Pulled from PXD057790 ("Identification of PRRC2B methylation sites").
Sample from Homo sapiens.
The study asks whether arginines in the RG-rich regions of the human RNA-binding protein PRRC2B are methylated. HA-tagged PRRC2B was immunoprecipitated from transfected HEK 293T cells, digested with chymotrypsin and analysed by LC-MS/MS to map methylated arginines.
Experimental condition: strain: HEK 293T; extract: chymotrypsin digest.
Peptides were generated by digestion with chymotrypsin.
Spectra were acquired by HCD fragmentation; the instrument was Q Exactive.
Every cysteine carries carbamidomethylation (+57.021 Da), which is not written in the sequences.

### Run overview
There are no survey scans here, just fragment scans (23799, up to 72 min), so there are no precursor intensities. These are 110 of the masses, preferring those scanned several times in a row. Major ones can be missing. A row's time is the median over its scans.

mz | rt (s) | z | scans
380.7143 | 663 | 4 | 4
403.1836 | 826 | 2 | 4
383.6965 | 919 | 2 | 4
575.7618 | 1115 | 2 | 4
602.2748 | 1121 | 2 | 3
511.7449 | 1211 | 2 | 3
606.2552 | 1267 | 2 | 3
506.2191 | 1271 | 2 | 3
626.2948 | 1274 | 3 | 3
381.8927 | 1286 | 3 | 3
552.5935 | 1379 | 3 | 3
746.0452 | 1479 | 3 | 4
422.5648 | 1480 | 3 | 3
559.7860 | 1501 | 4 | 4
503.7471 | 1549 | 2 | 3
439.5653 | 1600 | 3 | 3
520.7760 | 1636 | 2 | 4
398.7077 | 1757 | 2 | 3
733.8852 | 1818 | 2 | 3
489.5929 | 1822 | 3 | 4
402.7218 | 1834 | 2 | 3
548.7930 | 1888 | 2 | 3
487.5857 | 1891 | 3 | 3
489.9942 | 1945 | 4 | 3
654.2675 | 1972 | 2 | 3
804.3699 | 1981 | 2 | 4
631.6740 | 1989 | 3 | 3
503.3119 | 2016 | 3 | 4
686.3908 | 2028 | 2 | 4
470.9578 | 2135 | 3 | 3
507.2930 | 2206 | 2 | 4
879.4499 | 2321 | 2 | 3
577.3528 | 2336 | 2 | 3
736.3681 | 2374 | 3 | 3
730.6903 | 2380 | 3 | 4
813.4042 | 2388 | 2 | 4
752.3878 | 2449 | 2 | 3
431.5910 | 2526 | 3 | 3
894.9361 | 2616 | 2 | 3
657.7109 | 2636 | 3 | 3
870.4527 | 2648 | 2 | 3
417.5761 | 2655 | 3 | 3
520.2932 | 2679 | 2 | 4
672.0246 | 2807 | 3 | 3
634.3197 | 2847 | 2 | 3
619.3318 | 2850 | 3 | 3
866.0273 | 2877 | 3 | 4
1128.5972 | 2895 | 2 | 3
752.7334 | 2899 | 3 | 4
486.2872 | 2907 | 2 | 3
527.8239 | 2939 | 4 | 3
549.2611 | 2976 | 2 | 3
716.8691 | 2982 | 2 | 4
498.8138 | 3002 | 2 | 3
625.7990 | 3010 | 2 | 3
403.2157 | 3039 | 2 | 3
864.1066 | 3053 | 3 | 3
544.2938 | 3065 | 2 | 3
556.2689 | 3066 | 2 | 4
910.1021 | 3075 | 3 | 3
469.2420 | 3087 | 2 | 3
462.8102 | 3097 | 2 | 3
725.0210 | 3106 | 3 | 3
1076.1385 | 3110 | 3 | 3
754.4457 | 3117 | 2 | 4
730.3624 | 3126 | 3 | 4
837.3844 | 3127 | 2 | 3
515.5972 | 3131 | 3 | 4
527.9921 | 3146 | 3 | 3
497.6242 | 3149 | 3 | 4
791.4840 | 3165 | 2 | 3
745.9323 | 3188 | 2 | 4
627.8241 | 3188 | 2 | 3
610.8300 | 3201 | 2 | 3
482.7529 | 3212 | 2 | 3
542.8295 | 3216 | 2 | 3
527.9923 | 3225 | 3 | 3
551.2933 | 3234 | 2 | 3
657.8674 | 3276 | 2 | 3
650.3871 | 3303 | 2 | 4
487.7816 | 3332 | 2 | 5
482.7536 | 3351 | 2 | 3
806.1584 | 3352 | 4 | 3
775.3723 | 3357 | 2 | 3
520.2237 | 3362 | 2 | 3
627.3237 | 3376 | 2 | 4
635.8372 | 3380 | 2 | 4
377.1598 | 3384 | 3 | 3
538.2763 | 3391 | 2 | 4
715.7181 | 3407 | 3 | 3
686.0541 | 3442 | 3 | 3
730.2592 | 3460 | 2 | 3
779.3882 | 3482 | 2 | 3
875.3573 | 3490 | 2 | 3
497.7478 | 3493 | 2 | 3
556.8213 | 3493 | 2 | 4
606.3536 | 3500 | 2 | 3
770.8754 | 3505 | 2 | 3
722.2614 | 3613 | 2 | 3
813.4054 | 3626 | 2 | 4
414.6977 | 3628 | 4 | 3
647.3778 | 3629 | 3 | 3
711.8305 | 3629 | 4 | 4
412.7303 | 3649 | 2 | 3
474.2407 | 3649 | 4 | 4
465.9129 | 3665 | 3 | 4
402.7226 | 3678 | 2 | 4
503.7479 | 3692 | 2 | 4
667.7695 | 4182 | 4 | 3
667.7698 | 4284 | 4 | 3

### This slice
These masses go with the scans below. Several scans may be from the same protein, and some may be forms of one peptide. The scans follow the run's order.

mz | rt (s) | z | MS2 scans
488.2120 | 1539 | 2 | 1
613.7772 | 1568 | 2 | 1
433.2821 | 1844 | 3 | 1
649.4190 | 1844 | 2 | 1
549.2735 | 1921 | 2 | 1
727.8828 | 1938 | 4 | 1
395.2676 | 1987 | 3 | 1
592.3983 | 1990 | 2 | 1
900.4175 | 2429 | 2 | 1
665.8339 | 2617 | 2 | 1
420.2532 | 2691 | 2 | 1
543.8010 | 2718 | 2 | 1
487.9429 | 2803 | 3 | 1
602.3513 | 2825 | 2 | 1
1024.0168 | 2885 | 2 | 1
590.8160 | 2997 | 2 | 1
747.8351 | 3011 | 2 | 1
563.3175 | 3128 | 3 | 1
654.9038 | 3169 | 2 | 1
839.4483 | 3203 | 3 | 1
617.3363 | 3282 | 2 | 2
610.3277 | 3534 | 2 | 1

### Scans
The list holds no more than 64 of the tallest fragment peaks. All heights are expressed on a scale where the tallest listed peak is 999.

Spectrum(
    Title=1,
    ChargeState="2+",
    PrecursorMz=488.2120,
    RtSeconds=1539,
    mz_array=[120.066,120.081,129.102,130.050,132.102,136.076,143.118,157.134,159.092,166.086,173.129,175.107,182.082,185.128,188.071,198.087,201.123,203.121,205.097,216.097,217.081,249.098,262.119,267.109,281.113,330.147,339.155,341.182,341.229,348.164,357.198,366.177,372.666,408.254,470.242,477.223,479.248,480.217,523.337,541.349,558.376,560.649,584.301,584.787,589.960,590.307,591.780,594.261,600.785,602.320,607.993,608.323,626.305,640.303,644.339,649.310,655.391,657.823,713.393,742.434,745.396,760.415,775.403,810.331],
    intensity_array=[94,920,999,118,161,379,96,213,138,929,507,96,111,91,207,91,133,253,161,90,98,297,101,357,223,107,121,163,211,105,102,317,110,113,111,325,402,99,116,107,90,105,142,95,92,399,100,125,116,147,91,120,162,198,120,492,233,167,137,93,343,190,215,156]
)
Assignment: EHVNNTDF (probable)
Source protein: Casein kinase II subunit alpha (CSNK2A1, P68400) (or a close relative)
Identified fragments: 120.081 = immonium F | 166.086 = y1 | 249.098 = b2-H2O | 267.109 = b2 | 281.113 = y2 | 339.155 = b6-H2O^2+ | 348.164 = b6^2+ | 366.177 = b3 | 480.217 = b4 | 594.261 = b5 | 810.331 = b7

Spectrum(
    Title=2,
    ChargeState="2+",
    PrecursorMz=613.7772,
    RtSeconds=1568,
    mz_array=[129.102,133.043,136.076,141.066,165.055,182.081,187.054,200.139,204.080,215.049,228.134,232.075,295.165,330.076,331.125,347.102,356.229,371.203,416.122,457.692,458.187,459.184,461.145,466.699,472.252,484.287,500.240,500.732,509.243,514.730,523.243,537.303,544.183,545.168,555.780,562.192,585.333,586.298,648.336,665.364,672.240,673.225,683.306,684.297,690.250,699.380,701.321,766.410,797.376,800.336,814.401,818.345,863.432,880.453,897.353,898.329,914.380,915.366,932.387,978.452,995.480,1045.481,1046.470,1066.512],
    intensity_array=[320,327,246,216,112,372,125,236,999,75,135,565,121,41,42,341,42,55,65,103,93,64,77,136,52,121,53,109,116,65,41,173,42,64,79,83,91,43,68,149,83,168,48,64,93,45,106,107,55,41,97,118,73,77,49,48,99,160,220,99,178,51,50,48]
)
Assignment: CADNTGAKNLY (confident)
Source protein: Large ribosomal subunit protein uL14 (RPL23, P62829)
Identified fragments: 133.043 = a1 | 136.076 = immonium Y | 182.081 = y1 | 200.139 = int. AK | 204.080 = a2 | 228.134 = int. NL | 232.075 = b2 | 295.165 = y2 | 331.125 = int. DNT | 347.102 = b3 | 356.229 = int. KNL | 371.203 = int. GAKN | 457.692 = b9-H2O^2+ | 458.187 = b9-NH3^2+ | 461.145 = b4 | 466.699 = b9^2+ | 514.730 = b10-NH3^2+ | 523.243 = b10^2+ | 537.303 = y4 | 544.183 = b5-H2O | 545.168 = b5-NH3 | 562.192 = b5 | 648.336 = y6-NH3 | 665.364 = y6 | 672.240 = b7-H2O | 673.225 = b7-NH3 | 690.250 = b7 | 766.410 = y7 | 800.336 = b8-H2O | 818.345 = b8 | 863.432 = y8-NH3 | 880.453 = y8 | 914.380 = b9-H2O | 915.366 = b9-NH3 | 932.387 = b9 | 978.452 = y9-NH3 | 995.480 = y9 | 1045.481 = b10 | 1066.512 = y10

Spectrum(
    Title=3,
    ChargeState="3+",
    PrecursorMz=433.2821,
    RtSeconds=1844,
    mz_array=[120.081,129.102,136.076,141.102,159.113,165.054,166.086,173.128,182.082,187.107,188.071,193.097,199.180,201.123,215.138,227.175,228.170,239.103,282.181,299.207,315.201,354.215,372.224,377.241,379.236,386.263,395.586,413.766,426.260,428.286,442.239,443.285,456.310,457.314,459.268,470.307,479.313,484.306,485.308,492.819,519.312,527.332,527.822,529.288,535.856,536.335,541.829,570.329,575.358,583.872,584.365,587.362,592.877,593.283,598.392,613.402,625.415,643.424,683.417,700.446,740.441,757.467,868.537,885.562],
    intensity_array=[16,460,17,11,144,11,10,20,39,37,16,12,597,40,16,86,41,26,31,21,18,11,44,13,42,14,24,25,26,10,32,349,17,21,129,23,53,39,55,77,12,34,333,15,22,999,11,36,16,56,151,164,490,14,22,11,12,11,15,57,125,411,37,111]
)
Assignment: IISVKGIKGRLN (confident)
Source protein: Large ribosomal subunit protein uL14 (RPL23, P62829)
Identified fragments: 159.113 = int. SV-CO | 173.128 = int. IS-CO | 187.107 = int. SV | 199.180 = a2 | 201.123 = int. IS | 227.175 = b2 | 228.170 = int. VK | 299.207 = int. KGI | 315.201 = int. SVK | 372.224 = int. SVKG | 379.236 = y7^2+ | 395.586 = y11^3+ | 428.286 = int. ISVK | 442.239 = y4-NH3 | 443.285 = y8^2+ | 459.268 = y4 | 484.306 = y9-NH3^2+ | 492.819 = y9^2+ | 527.332 = y10-H2O^2+ | 527.822 = y10-NH3^2+ | 536.335 = y10^2+ | 583.872 = y11-H2O^2+ | 584.365 = y11-NH3^2+ | 587.362 = y5 | 592.877 = y11^2+ | 598.392 = b6 | 683.417 = y6-NH3 | 700.446 = y6 | 740.441 = y7-NH3 | 757.467 = y7 | 868.537 = y8-NH3 | 885.562 = y8

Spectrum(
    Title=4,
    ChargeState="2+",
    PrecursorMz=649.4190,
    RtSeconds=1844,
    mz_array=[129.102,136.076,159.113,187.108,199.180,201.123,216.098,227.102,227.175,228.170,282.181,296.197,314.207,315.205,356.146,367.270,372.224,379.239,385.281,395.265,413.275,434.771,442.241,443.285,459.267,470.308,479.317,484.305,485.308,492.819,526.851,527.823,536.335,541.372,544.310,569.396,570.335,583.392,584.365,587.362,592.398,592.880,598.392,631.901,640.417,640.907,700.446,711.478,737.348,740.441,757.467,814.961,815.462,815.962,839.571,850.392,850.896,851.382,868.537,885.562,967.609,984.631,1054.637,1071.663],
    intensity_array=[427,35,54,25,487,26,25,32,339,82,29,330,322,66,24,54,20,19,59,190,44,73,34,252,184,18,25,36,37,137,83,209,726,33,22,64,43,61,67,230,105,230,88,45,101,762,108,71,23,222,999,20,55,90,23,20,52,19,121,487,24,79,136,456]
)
Same neutral mass as scan 3, at another charge and at about the same time. Shared peaks include scan 3's y6, y7, y7^2+, y8, y8^2+, y9^2+, y10^2+ and y11^2+.
Assignment: IISVKGIKGRLN (confident)
Source protein: Large ribosomal subunit protein uL14 (RPL23, P62829)
Identified fragments: 159.113 = int. SV-CO | 187.108 = int. SV | 199.180 = a2 | 201.123 = int. IS | 227.175 = b2 | 228.170 = int. VK | 296.197 = b3-H2O | 314.207 = b3 | 315.205 = int. SVK | 372.224 = int. SVKG | 379.239 = y7^2+ | 385.281 = a4 | 395.265 = b4-H2O | 413.275 = b4 | 434.771 = y8-NH3^2+ | 442.241 = y4-NH3 | 443.285 = y8^2+ | 459.267 = y4 | 484.305 = y9-NH3^2+ | 492.819 = y9^2+ | 526.851 = b10^2+ | 527.823 = y10-NH3^2+ | 536.335 = y10^2+ | 541.372 = b5 | 570.335 = y5-NH3 | 583.392 = b11^2+ | 584.365 = y11-NH3^2+ | 587.362 = y5 | 592.880 = y11^2+ | 598.392 = b6 | 640.417 = p-H2O^2+ | 640.907 = p-NH3^2+ | 700.446 = y6 | 711.478 = b7 | 740.441 = y7-NH3 | 757.467 = y7 | 839.571 = b8 | 868.537 = y8-NH3 | 885.562 = y8 | 967.609 = y9-NH3 | 984.631 = y9 | 1054.637 = y10-NH3 | 1071.663 = y10

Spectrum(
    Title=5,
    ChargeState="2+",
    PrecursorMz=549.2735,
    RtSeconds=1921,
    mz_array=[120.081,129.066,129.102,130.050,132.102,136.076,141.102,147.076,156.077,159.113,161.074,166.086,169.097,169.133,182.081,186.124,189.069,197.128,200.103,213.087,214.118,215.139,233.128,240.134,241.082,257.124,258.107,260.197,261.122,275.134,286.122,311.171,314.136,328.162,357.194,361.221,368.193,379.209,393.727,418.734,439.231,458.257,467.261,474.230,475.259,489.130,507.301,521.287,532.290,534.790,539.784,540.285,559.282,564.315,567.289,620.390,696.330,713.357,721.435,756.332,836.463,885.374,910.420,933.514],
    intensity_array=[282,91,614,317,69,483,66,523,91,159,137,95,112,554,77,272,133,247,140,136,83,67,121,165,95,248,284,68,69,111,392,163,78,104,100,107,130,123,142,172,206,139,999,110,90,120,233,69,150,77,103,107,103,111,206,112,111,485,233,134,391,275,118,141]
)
Assignment: GMPVPAAAGAQQ (confident)
Source protein: Casein kinase II subunit alpha (CSNK2A1, P68400)
Identified fragments: 129.066 = y1-H2O | 130.050 = y1-NH3 | 147.076 = y1 | 161.074 = a2 | 189.069 = b2 | 200.103 = int. AAG | 214.118 = int. AAA | 240.134 = int. PAA | 257.124 = y2-H2O | 258.107 = y2-NH3 | 275.134 = y2 | 286.122 = b3 | 311.171 = int. PAAA | 328.162 = y3-H2O | 368.193 = int. PAAAG | 439.231 = int. PAAAGA | 474.230 = y5 | 696.330 = y8-NH3 | 713.357 = y8

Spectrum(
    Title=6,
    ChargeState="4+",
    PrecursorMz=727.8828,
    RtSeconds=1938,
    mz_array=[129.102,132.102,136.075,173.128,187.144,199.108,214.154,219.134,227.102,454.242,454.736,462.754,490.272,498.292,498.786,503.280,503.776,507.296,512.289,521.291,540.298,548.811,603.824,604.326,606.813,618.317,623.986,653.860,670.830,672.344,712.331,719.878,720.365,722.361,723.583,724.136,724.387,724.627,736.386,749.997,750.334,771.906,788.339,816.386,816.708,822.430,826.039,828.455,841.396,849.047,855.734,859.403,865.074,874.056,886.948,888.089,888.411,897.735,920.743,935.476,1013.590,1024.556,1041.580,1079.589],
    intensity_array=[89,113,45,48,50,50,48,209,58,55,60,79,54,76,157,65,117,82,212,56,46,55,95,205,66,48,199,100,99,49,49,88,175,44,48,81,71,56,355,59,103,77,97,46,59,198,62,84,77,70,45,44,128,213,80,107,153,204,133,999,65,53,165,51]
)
Assignment: unknown

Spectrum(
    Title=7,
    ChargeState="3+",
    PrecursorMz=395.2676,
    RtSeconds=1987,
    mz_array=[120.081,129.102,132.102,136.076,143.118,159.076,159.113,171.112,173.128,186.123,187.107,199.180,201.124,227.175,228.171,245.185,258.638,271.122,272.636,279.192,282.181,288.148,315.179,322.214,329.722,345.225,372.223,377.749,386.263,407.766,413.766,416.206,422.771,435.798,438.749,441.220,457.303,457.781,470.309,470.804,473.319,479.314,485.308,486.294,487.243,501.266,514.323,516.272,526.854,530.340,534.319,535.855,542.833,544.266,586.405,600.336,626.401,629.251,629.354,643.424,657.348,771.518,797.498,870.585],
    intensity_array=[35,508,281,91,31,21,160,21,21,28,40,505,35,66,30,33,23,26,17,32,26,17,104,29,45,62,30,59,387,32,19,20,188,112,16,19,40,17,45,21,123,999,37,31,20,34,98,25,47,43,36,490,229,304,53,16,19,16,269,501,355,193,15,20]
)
Relative to scan 4, the neutral mass is about 114.04 Da lighter. Recurring here: that scan's b2 and b10^2+. Shifted by that mass, divided by the ion's charge: that scan's y4 to 345.225 (y3 here), y5 to 473.319 (y4 here), y6 to 586.405 (y5 here), y7 to 643.424 (y6 here), y7^2+ to 322.214 (y6^2+ here).
Assignment: IISVKGIKGRL (confident)
Source protein: Large ribosomal subunit protein uL14 (RPL23, P62829)
Identified fragments: 132.102 = y1 | 143.118 = int. GI-CO | 159.113 = int. SV-CO | 171.112 = int. GI | 173.128 = int. IS-CO | 186.123 = int. KG | 187.107 = int. SV | 199.180 = a2 | 201.124 = int. IS | 227.175 = b2 | 228.171 = int. VK | 322.214 = y6^2+ | 345.225 = y3 | 372.223 = int. SVKG | 377.749 = y7-NH3^2+ | 386.263 = y7^2+ | 435.798 = y8^2+ | 470.309 = y9-H2O^2+ | 470.804 = y9-NH3^2+ | 473.319 = y4 | 479.314 = y9^2+ | 526.854 = b10^2+ | 535.855 = y10^2+ | 586.405 = y5 | 626.401 = y6-NH3 | 643.424 = y6 | 771.518 = y7 | 870.585 = y8

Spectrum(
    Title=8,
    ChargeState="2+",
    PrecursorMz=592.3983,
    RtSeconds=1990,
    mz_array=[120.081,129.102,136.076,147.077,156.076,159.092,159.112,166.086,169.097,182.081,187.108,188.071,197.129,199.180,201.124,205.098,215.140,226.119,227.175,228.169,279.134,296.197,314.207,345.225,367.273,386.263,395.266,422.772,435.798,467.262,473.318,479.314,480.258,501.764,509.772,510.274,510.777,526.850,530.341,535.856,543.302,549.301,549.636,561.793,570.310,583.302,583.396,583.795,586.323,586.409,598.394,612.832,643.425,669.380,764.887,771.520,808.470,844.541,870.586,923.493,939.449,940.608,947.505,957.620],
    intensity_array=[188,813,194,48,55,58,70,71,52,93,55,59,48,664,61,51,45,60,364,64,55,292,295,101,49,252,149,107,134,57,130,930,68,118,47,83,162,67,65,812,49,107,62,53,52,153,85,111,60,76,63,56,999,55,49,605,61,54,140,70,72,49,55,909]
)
The same neutral mass as scan 7, at another charge and at about the same time. Shared peaks include scan 7's y5, y6, y7, y7^2+, y8, y8^2+, y9^2+ and y10^2+.
Assignment: IISVKGIKGRL (confident)
Source protein: Large ribosomal subunit protein uL14 (RPL23, P62829)
Identified fragments: 159.112 = int. SV-CO | 169.097 = int. SV-H2O | 187.108 = int. SV | 199.180 = a2 | 201.124 = int. IS | 227.175 = b2 | 228.169 = int. VK | 296.197 = b3-H2O | 314.207 = b3 | 345.225 = y3 | 386.263 = y7^2+ | 395.266 = b4-H2O | 435.798 = y8^2+ | 473.318 = y4 | 479.314 = y9^2+ | 526.850 = b10^2+ | 535.856 = y10^2+ | 583.396 = p-H2O^2+ | 586.409 = y5 | 598.394 = b6 | 643.425 = y6 | 771.520 = y7 | 870.586 = y8 | 957.620 = y9

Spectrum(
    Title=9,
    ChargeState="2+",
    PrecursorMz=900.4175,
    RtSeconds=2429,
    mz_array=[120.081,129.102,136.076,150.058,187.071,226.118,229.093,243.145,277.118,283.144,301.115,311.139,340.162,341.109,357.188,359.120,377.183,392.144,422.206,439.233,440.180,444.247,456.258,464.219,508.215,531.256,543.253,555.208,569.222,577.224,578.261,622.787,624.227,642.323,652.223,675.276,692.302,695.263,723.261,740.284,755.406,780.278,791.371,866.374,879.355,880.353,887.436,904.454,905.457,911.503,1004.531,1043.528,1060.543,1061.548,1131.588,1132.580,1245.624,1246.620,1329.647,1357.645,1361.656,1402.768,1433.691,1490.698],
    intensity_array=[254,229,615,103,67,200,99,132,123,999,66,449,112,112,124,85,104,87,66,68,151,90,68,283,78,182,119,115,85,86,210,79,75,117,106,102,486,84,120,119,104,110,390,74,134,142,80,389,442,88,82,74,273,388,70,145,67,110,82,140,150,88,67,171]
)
Assignment: YFEDNAGVIVNNKGEM (confident)
Source protein: Large ribosomal subunit protein uL14 (RPL23, P62829)
Identified fragments: 120.081 = immonium F | 136.076 = immonium Y | 150.058 = y1 | 187.071 = int. GE | 229.093 = int. NN | 243.145 = int. NK | 277.118 = int. FE | 283.144 = a2 | 301.115 = int. DNA | 311.139 = b2 | 341.109 = int. EDN-H2O | 357.188 = int. NNK | 359.120 = int. EDN | 392.144 = int. FED | 440.180 = b3 | 456.258 = int. VNNK | 464.219 = y4 | 555.208 = b4 | 578.261 = y5 | 652.223 = b5-NH3 | 675.276 = y6-NH3 | 692.302 = y6 | 723.261 = b6-NH3 | 740.284 = b6 | 780.278 = b7-NH3 | 791.371 = y7 | 879.355 = b8-NH3 | 880.353 = b8-NH3 isotope | 887.436 = y8-NH3 | 904.454 = y8 | 905.457 = y8 isotope | 1060.543 = y10 | 1131.588 = y11 | 1245.624 = y12

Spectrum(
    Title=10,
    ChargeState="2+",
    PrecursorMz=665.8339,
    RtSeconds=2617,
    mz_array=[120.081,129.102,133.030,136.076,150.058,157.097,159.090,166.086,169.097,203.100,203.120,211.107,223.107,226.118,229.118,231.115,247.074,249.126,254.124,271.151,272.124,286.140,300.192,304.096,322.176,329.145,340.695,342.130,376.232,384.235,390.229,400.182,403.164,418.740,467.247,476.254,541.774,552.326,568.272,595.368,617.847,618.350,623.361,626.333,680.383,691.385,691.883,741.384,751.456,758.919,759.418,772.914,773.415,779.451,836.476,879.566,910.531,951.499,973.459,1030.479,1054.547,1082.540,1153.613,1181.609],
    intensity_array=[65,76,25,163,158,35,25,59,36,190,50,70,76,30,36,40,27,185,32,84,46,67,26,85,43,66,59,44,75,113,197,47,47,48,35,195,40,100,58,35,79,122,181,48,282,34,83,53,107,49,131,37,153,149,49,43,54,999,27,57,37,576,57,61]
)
Assignment: NRLPAAGVGDMVM (confident)
Source protein: Large ribosomal subunit protein uL14 (RPL23, P62829)
Identified fragments: 129.102 = int. GV-CO | 150.058 = y1 | 157.097 = int. GV | 169.097 = int. PA | 231.115 = y2-H2O | 247.074 = int. DM | 249.126 = y2 | 254.124 = b2-NH3 | 271.151 = b2 | 272.124 = int. VGD | 304.096 = int. GDM | 329.145 = int. GVGD | 340.695 = b7^2+ | 384.235 = b3 | 390.229 = b8^2+ | 403.164 = int. VGDM | 418.740 = b9^2+ | 467.247 = b10-H2O^2+ | 476.254 = b10^2+ | 541.774 = b11^2+ | 552.326 = b5 | 595.368 = a6 | 623.361 = b6 | 680.383 = b7 | 751.456 = a8 | 779.451 = b8 | 836.476 = b9 | 951.499 = b10 | 1054.547 = a11 | 1082.540 = b11 | 1153.613 = a12 | 1181.609 = b12

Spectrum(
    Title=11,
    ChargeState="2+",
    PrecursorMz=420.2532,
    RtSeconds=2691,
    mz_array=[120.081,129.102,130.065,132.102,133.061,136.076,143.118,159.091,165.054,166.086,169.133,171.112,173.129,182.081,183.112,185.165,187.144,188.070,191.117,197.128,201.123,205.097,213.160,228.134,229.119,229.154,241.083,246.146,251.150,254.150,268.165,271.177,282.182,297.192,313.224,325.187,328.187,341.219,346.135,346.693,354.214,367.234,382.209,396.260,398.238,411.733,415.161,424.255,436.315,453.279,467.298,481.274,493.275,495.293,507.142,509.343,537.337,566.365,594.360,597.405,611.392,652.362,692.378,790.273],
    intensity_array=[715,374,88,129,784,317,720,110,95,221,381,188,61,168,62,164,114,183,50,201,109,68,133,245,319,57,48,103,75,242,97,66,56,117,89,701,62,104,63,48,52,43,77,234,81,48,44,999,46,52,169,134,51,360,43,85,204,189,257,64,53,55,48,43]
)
Assignment: GLPVGAVIN (confident)
Source protein: Large ribosomal subunit protein uL14 (RPL23, P62829)
Identified fragments: 133.061 = y1 | 143.118 = a2 | 171.112 = b2 | 228.134 = y2-H2O | 229.119 = y2-NH3 | 246.146 = y2 | 254.150 = int. PVG | 268.165 = b3 | 325.187 = int. PVGA | 328.187 = y3-NH3 | 341.219 = int. GAVI | 367.234 = b4 | 396.260 = a5 | 398.238 = y4-H2O | 424.255 = b5 | 467.298 = a6 | 495.293 = b6 | 537.337 = int. PVGAVI | 566.365 = a7 | 594.360 = b7 | 652.362 = y7-NH3

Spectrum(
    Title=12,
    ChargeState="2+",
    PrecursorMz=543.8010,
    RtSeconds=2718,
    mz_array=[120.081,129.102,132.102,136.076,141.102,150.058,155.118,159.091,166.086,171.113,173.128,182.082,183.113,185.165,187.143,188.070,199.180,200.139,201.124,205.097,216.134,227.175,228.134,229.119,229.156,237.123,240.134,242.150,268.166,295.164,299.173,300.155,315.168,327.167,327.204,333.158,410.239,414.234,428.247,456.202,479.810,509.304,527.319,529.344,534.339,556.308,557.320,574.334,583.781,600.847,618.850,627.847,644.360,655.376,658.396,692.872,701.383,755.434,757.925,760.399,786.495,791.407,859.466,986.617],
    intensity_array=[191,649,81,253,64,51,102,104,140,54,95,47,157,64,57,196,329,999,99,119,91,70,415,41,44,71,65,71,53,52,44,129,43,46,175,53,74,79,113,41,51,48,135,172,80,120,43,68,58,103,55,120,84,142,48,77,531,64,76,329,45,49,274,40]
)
Assignment: NLVGEKLQW (probable)
Source protein: Translation machinery-associated protein 16 (TMA16, Q96EY4)
Identified fragments: 159.091 = immonium W | 200.139 = a2 | 205.097 = y1 | 228.134 = b2 | 315.168 = int. GEK | 327.204 = b3 | 333.158 = y2 | 414.234 = int. VGEK | 428.247 = int. GEKL | 574.334 = y4 | 760.399 = y6 | 859.466 = y7

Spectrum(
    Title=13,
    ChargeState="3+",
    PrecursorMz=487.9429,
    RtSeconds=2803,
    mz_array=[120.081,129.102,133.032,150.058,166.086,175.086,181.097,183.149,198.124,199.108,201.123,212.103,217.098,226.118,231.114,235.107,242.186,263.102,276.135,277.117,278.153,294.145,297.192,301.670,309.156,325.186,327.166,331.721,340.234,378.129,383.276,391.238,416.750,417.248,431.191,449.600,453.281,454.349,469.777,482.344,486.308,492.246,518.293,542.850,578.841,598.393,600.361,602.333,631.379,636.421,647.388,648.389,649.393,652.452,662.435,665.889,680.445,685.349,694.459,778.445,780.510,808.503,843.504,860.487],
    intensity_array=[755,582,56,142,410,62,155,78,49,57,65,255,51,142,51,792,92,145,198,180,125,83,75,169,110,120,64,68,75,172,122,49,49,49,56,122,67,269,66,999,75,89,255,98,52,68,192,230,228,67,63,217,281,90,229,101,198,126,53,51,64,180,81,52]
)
Assignment: DFDLKKLPNIKM (confident)
Source protein: Translation machinery-associated protein 16 (TMA16, Q96EY4)
Identified fragments: 120.081 = immonium F | 150.058 = y1 | 235.107 = a2 | 263.102 = b2 | 278.153 = y2 | 301.670 = y5^2+ | 325.186 = int. LPN | 378.129 = b3 | 391.238 = y3 | 449.600 = y11^3+ | 453.281 = int. KLPN | 486.308 = y8^2+ | 542.850 = y9^2+ | 600.361 = y10^2+ | 602.333 = y5 | 843.504 = y7 | 860.487 = b7

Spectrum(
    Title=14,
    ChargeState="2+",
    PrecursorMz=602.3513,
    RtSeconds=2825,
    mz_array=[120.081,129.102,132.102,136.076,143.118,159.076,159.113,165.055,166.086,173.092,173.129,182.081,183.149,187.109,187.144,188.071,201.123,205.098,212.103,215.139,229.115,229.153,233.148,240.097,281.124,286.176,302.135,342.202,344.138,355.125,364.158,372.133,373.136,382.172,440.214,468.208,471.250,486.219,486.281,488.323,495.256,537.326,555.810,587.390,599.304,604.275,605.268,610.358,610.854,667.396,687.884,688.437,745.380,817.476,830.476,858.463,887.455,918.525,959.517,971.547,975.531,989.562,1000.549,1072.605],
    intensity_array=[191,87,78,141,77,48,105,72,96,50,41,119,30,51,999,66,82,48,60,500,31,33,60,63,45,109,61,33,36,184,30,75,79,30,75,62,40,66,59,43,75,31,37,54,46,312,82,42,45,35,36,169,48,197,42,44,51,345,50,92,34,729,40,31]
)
Assignment: TLATETVRSIL (confident)
Source protein: T-complex protein 1 subunit delta (CCT4, P50991)
Identified fragments: 132.102 = y1 | 173.092 = int. AT | 173.129 = int. TV-CO | 187.144 = a2 | 201.123 = int. TV | 215.139 = b2 | 286.176 = b3 | 302.135 = int. ATE | 471.250 = b9-H2O^2+ | 486.281 = y9-H2O^2+ | 488.323 = y4 | 587.390 = y5 | 599.304 = b6-H2O | 688.437 = y6 | 817.476 = y7 | 918.525 = y8 | 959.517 = b9 | 971.547 = y9-H2O | 989.562 = y9 | 1072.605 = b10

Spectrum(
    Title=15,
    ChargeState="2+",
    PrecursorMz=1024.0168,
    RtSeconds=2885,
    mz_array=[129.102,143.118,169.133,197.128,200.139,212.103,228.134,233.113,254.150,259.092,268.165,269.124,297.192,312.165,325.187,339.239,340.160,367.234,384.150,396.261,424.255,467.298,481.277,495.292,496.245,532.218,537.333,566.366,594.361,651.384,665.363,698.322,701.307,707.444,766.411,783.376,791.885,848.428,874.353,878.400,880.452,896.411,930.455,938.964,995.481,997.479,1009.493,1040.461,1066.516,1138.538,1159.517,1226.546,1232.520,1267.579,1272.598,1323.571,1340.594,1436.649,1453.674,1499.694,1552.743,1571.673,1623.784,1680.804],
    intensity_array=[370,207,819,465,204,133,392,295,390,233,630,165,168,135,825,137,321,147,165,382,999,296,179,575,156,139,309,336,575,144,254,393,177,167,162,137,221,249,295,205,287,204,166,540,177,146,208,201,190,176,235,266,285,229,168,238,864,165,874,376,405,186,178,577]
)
Compared with scan 2, this peptide measures about 820.48 Da heavier. The peaks in common include scan 2's y6, y7, y8, y9 and y10.
Assignment: GLPVGAVINCADNTGAKNLY (confident)
Source protein: Large ribosomal subunit protein uL14 (RPL23, P62829)
Identified fragments: 143.118 = a2 | 169.133 = int. PV-CO | 197.128 = int. PV | 200.139 = int. AK | 228.134 = int. IN | 254.150 = int. PVG | 268.165 = b3 | 325.187 = int. PVGA | 339.239 = a4 | 367.234 = b4 | 396.261 = a5 | 424.255 = b5 | 467.298 = a6 | 495.292 = b6 | 566.366 = a7 | 594.361 = b7 | 665.363 = y6 | 707.444 = b8 | 766.411 = y7 | 880.452 = y8 | 930.455 = y18-NH3^2+ | 938.964 = y18^2+ | 995.481 = y9 | 1066.516 = y10 | 1226.546 = y11 | 1323.571 = y12-NH3 | 1340.594 = y12 | 1436.649 = y13-NH3 | 1453.674 = y13 | 1552.743 = y14 | 1623.784 = y15 | 1680.804 = y16

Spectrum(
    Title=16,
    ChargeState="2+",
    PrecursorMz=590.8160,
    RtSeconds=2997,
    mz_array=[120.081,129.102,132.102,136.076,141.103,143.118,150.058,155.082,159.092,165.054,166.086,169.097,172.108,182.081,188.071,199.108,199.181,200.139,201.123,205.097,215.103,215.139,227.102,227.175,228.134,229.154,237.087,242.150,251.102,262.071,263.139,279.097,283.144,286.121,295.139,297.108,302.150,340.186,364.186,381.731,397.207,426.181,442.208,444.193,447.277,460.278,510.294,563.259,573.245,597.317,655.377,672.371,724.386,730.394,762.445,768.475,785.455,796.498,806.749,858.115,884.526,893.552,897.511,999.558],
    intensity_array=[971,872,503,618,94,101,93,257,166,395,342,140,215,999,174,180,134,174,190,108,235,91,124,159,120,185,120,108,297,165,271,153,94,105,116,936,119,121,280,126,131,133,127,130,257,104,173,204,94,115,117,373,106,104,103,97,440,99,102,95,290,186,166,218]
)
Assignment: FKGPELLVDY (probable)
Source protein: Casein kinase II subunit alpha (CSNK2A1, P68400) (or a close relative)
Identified fragments: 120.081 = immonium F | 136.076 = immonium Y | 182.081 = y1 | 279.097 = y2-H2O | 297.108 = y2 | 340.186 = int. PEL | 397.207 = int. GPEL | 672.371 = b6 | 785.455 = b7 | 884.526 = b8 | 999.558 = b9

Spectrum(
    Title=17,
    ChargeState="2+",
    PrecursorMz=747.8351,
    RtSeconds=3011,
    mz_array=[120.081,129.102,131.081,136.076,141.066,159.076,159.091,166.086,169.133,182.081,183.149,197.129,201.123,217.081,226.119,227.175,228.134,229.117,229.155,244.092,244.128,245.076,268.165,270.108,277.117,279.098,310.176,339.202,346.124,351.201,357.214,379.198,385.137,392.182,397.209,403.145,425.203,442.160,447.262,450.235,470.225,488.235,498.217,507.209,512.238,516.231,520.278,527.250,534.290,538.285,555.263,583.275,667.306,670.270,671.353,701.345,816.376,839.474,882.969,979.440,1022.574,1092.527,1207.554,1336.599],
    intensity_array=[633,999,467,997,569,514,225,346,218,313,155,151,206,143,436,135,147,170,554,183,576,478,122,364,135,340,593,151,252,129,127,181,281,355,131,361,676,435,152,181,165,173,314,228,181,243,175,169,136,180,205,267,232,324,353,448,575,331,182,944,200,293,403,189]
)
Assignment: GTEDLYDYIDKY (confident)
Source protein: Casein kinase II subunit alpha (CSNK2A1, P68400)
Identified fragments: 131.081 = a2 | 136.076 = immonium Y | 141.066 = b2-H2O | 159.076 = b2 | 182.081 = y1 | 201.123 = int. DL-CO | 217.081 = int. ED-CO | 229.117 = int. DL | 244.128 = int. DK | 245.076 = int. ED | 270.108 = b3-H2O | 279.098 = int. YD | 310.176 = y2 | 346.124 = int. TED | 357.214 = int. IDK | 385.137 = b4-H2O | 392.182 = int. DLY | 403.145 = b4 | 425.203 = y3 | 442.160 = int. YDY | 488.235 = a5 | 498.217 = b5-H2O | 507.209 = int. DLYD | 516.231 = b5 | 520.278 = y4-H2O | 538.285 = y4 | 701.345 = y5 | 816.376 = y6 | 979.440 = y7 | 1092.527 = y8 | 1207.554 = y9 | 1336.599 = y10

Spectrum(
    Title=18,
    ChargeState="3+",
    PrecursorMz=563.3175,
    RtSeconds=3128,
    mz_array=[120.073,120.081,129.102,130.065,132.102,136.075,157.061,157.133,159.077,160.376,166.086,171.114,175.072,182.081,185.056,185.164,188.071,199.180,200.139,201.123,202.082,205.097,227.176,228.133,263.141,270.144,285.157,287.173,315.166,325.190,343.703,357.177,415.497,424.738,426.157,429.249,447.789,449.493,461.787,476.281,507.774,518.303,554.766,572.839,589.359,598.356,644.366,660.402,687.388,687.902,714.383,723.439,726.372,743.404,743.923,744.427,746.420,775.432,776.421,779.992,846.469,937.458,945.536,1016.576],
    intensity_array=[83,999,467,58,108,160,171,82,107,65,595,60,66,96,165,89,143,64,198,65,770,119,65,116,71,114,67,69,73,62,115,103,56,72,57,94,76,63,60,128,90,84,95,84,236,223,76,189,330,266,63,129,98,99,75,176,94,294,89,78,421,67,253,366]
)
Assignment: SNISAAKAVADAIRTSL (confident)
Source protein: T-complex protein 1 subunit delta (CCT4, P50991)
Identified fragments: 132.102 = y1 | 185.056 = b2-NH3 | 201.123 = y2-H2O | 202.082 = b2 | 287.173 = a3 | 315.166 = b3 | 357.177 = int. AVAD | 476.281 = y4 | 572.839 = y11^2+ | 589.359 = y5 | 660.402 = y6 | 687.388 = y14^2+ | 726.372 = b8-NH3 | 743.404 = b8 | 743.923 = y15^2+ | 775.432 = y7 | 846.469 = y8 | 945.536 = y9 | 1016.576 = y10

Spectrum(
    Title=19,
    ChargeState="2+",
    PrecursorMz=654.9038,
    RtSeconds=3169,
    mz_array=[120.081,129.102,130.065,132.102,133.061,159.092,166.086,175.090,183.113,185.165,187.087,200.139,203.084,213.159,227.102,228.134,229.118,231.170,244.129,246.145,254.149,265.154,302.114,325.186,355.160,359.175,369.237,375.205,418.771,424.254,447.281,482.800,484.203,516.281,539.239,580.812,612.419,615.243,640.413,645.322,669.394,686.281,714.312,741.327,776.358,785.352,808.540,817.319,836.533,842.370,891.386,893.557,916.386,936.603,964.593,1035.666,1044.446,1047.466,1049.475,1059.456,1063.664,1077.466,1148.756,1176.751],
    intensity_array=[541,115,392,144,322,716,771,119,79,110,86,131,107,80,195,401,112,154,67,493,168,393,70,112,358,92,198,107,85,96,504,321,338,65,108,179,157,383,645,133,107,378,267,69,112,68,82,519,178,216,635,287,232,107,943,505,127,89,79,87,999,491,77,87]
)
Compared with scan 11, the neutral mass is about 469.30 Da heavier. Recurring here: scan 11's y1 and y2. Moved by the same mass: scan 11's b2 to 640.413 (b6 here), b4 to 836.533 (b8 here), b5 to 893.557 (b9 here), b6 to 964.593 (b10 here), b7 to 1063.664 (b11 here).
Assignment: RISLGLPVGAVIN (confident)
Source protein: Large ribosomal subunit protein uL14 (RPL23, P62829)
Identified fragments: 133.061 = y1 | 228.134 = y2-H2O | 229.118 = y2-NH3 | 246.145 = y2 | 254.149 = int. PVG | 325.186 = int. PVGA | 369.237 = b7^2+ | 418.771 = b8^2+ | 424.254 = int. PVGAV | 447.281 = b9^2+ | 482.800 = b10^2+ | 612.419 = a6 | 640.413 = b6 | 669.394 = y7 | 808.540 = a8 | 836.533 = b8 | 893.557 = b9 | 936.603 = a10 | 964.593 = b10 | 1035.666 = a11 | 1063.664 = b11 | 1148.756 = a12 | 1176.751 = b12

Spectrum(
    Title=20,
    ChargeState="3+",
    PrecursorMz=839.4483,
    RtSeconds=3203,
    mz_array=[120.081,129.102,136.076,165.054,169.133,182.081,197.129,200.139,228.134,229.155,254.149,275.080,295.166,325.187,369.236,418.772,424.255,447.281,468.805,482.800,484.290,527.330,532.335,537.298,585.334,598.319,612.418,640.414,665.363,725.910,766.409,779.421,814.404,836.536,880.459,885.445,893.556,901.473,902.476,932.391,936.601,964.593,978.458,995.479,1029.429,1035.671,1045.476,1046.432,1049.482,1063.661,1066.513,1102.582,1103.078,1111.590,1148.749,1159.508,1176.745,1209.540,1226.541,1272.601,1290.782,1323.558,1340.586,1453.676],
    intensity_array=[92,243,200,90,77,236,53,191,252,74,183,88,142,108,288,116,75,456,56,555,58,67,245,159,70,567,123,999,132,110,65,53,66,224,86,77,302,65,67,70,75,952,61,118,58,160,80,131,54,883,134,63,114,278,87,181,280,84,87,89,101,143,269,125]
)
Compared with scan 15, this peptide measures about 469.30 Da heavier. Shared peaks include that scan's y6, y7, y8, y9, y10, y11, y12 and y13. Shifted by that mass: scan 15's b4 to 836.536 (b8 here), b5 to 893.556 (b9 here), b6 to 964.593 (b10 here), b7 to 1063.661 (b11 here), b8 to 1176.745 (b12 here).
Assignment: RISLGLPVGAVINCADNTGAKNLY (confident)
Source protein: Large ribosomal subunit protein uL14 (RPL23, P62829)
Identified fragments: 136.076 = immonium Y | 169.133 = int. PV-CO | 182.081 = y1 | 197.129 = int. PV | 200.139 = int. AK | 228.134 = int. IN | 254.149 = int. PVG | 275.080 = int. NC | 295.166 = y2 | 325.187 = int. PVGA | 369.236 = b7^2+ | 418.772 = b8^2+ | 424.255 = int. PVGAV | 447.281 = b9^2+ | 482.800 = b10^2+ | 527.330 = b5 | 532.335 = b11^2+ | 537.298 = y4 | 612.418 = a6 | 640.414 = b6 | 665.363 = y6 | 725.910 = b14^2+ | 766.409 = y7 | 836.536 = b8 | 880.459 = y8 | 893.556 = b9 | 936.601 = a10 | 964.593 = b10 | 978.458 = y9-NH3 | 995.479 = y9 | 1035.671 = a11 | 1049.482 = y10-NH3 | 1063.661 = b11 | 1066.513 = y10 | 1102.582 = b22-H2O^2+ | 1103.078 = b22-NH3^2+ | 1111.590 = b22^2+ | 1148.749 = a12 | 1176.745 = b12 | 1226.541 = y11 | 1290.782 = b13 | 1323.558 = y12-NH3 | 1340.586 = y12 | 1453.676 = y13

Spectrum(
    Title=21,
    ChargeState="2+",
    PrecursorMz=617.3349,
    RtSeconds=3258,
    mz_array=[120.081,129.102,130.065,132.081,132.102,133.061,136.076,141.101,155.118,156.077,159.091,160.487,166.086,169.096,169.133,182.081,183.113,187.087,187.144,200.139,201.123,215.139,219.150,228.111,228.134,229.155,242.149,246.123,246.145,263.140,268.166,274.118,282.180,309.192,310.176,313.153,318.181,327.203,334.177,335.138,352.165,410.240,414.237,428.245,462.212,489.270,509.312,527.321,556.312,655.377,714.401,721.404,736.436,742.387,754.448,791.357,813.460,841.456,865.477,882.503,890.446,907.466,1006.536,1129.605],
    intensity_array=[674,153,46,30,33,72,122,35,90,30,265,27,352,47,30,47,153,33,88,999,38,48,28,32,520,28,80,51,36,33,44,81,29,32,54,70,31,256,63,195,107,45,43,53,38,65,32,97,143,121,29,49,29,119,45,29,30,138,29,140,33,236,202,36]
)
Relative to scan 12, the neutral mass is about 147.07 Da heavier. The peaks in common include that scan's b2 and b3. Moved by the same mass: scan 12's y1 to 352.165 (y2 here), y4 to 721.404 (y5 here), y6 to 907.466 (y7 here), y7 to 1006.536 (y8 here).
Assignment: NLVGEKLQWF (confident)
Source protein: Translation machinery-associated protein 16 (TMA16, Q96EY4)
Identified fragments: 120.081 = immonium F | 159.091 = immonium W | 166.086 = y1 | 200.139 = a2 | 228.134 = b2 | 242.149 = int. LQ | 309.192 = b3-H2O | 310.176 = b3-NH3 | 327.203 = b3 | 352.165 = y2 | 414.237 = int. VGEK | 462.212 = y3-H2O | 721.404 = y5 | 736.436 = b7-H2O | 754.448 = b7 | 865.477 = b8-NH3 | 882.503 = b8 | 890.446 = y7-NH3 | 907.466 = y7 | 1006.536 = y8

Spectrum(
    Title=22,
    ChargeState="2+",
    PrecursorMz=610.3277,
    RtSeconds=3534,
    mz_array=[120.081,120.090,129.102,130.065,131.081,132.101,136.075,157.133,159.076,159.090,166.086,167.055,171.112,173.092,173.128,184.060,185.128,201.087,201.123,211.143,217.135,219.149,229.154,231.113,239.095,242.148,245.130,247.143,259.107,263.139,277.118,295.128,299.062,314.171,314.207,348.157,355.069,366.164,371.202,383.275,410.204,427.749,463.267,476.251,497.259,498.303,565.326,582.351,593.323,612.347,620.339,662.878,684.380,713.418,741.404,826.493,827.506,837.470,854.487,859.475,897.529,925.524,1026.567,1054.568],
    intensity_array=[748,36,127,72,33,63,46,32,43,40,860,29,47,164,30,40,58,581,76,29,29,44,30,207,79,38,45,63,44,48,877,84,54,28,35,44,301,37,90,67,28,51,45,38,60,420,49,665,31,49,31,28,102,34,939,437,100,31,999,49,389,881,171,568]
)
Assignment: RLIDWGLAEF (confident)
Source protein: Casein kinase II subunit alpha (CSNK2A1, P68400) (or a close relative)
Identified fragments: 120.081 = immonium F | 157.133 = int. LA-CO | 159.090 = immonium W | 166.086 = y1 | 171.112 = int. GL | 173.092 = int. AE-CO | 185.128 = int. LA | 201.087 = int. AE | 242.148 = int. GLA | 277.118 = y2-H2O | 295.128 = y2 | 314.171 = int. LAE | 348.157 = y3-H2O | 366.164 = y3 | 371.202 = b6^2+ | 383.275 = b3 | 427.749 = b7^2+ | 463.267 = b8^2+ | 498.303 = b4 | 684.380 = b5 | 741.404 = b6 | 826.493 = a7 | 854.487 = b7 | 897.529 = a8 | 925.524 = b8 | 1026.567 = a9 | 1054.568 = b9

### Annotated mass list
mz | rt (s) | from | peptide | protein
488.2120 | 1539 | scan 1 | EHVNNTDF | CSNK2A1 (or a close relative)
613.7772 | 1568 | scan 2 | CADNTGAKNLY | RPL23
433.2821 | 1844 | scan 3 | IISVKGIKGRLN | RPL23
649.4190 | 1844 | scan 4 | IISVKGIKGRLN | RPL23
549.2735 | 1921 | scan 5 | GMPVPAAAGAQQ | CSNK2A1
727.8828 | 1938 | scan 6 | unknown | -
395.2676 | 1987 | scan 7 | IISVKGIKGRL | RPL23
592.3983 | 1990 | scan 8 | IISVKGIKGRL | RPL23
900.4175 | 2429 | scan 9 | YFEDNAGVIVNNKGEM | RPL23
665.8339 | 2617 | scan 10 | NRLPAAGVGDMVM | RPL23
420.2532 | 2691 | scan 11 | GLPVGAVIN | RPL23
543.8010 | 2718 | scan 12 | NLVGEKLQW | TMA16
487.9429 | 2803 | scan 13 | DFDLKKLPNIKM | TMA16
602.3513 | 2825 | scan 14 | TLATETVRSIL | CCT4
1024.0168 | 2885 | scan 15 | GLPVGAVINCADNTGAKNLY | RPL23
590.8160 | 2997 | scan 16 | FKGPELLVDY | CSNK2A1 (or a close relative)
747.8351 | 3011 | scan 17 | GTEDLYDYIDKY | CSNK2A1
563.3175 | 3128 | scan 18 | SNISAAKAVADAIRTSL | CCT4
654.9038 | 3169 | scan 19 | RISLGLPVGAVIN | RPL23
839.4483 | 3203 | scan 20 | RISLGLPVGAVINCADNTGAKNLY | RPL23
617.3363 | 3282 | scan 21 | NLVGEKLQWF | TMA16
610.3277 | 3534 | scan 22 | RLIDWGLAEF | CSNK2A1 (or a close relative)

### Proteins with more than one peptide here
- Scans 1, 5, 16, 17 and 22: 5 peptides of Casein kinase II subunit alpha (CSNK2A1, P68400). These scans cover residues 114-121, 172-181, 197-206, 250-261 and 380-391 of its 391 residues. 3 of the peptides could also come from a close relative.
- Scans 2, 3, 4, 7, 8, 9, 10, 11, 15, 19 and 20: 9 peptides of Large ribosomal subunit protein uL14 (RPL23, P62829). These scans cover residues 15-62 and 97-112 of its 140 residues.
- Scans 12, 13 and 21: 3 peptides of Translation machinery-associated protein 16 (TMA16, Q96EY4). These scans cover residues 49-58 and 147-158 of its 203 residues.
- Scans 14 and 18: 2 peptides of T-complex protein 1 subunit delta (CCT4, P50991). These scans cover residues 36-52 and 520-530 of its 539 residues.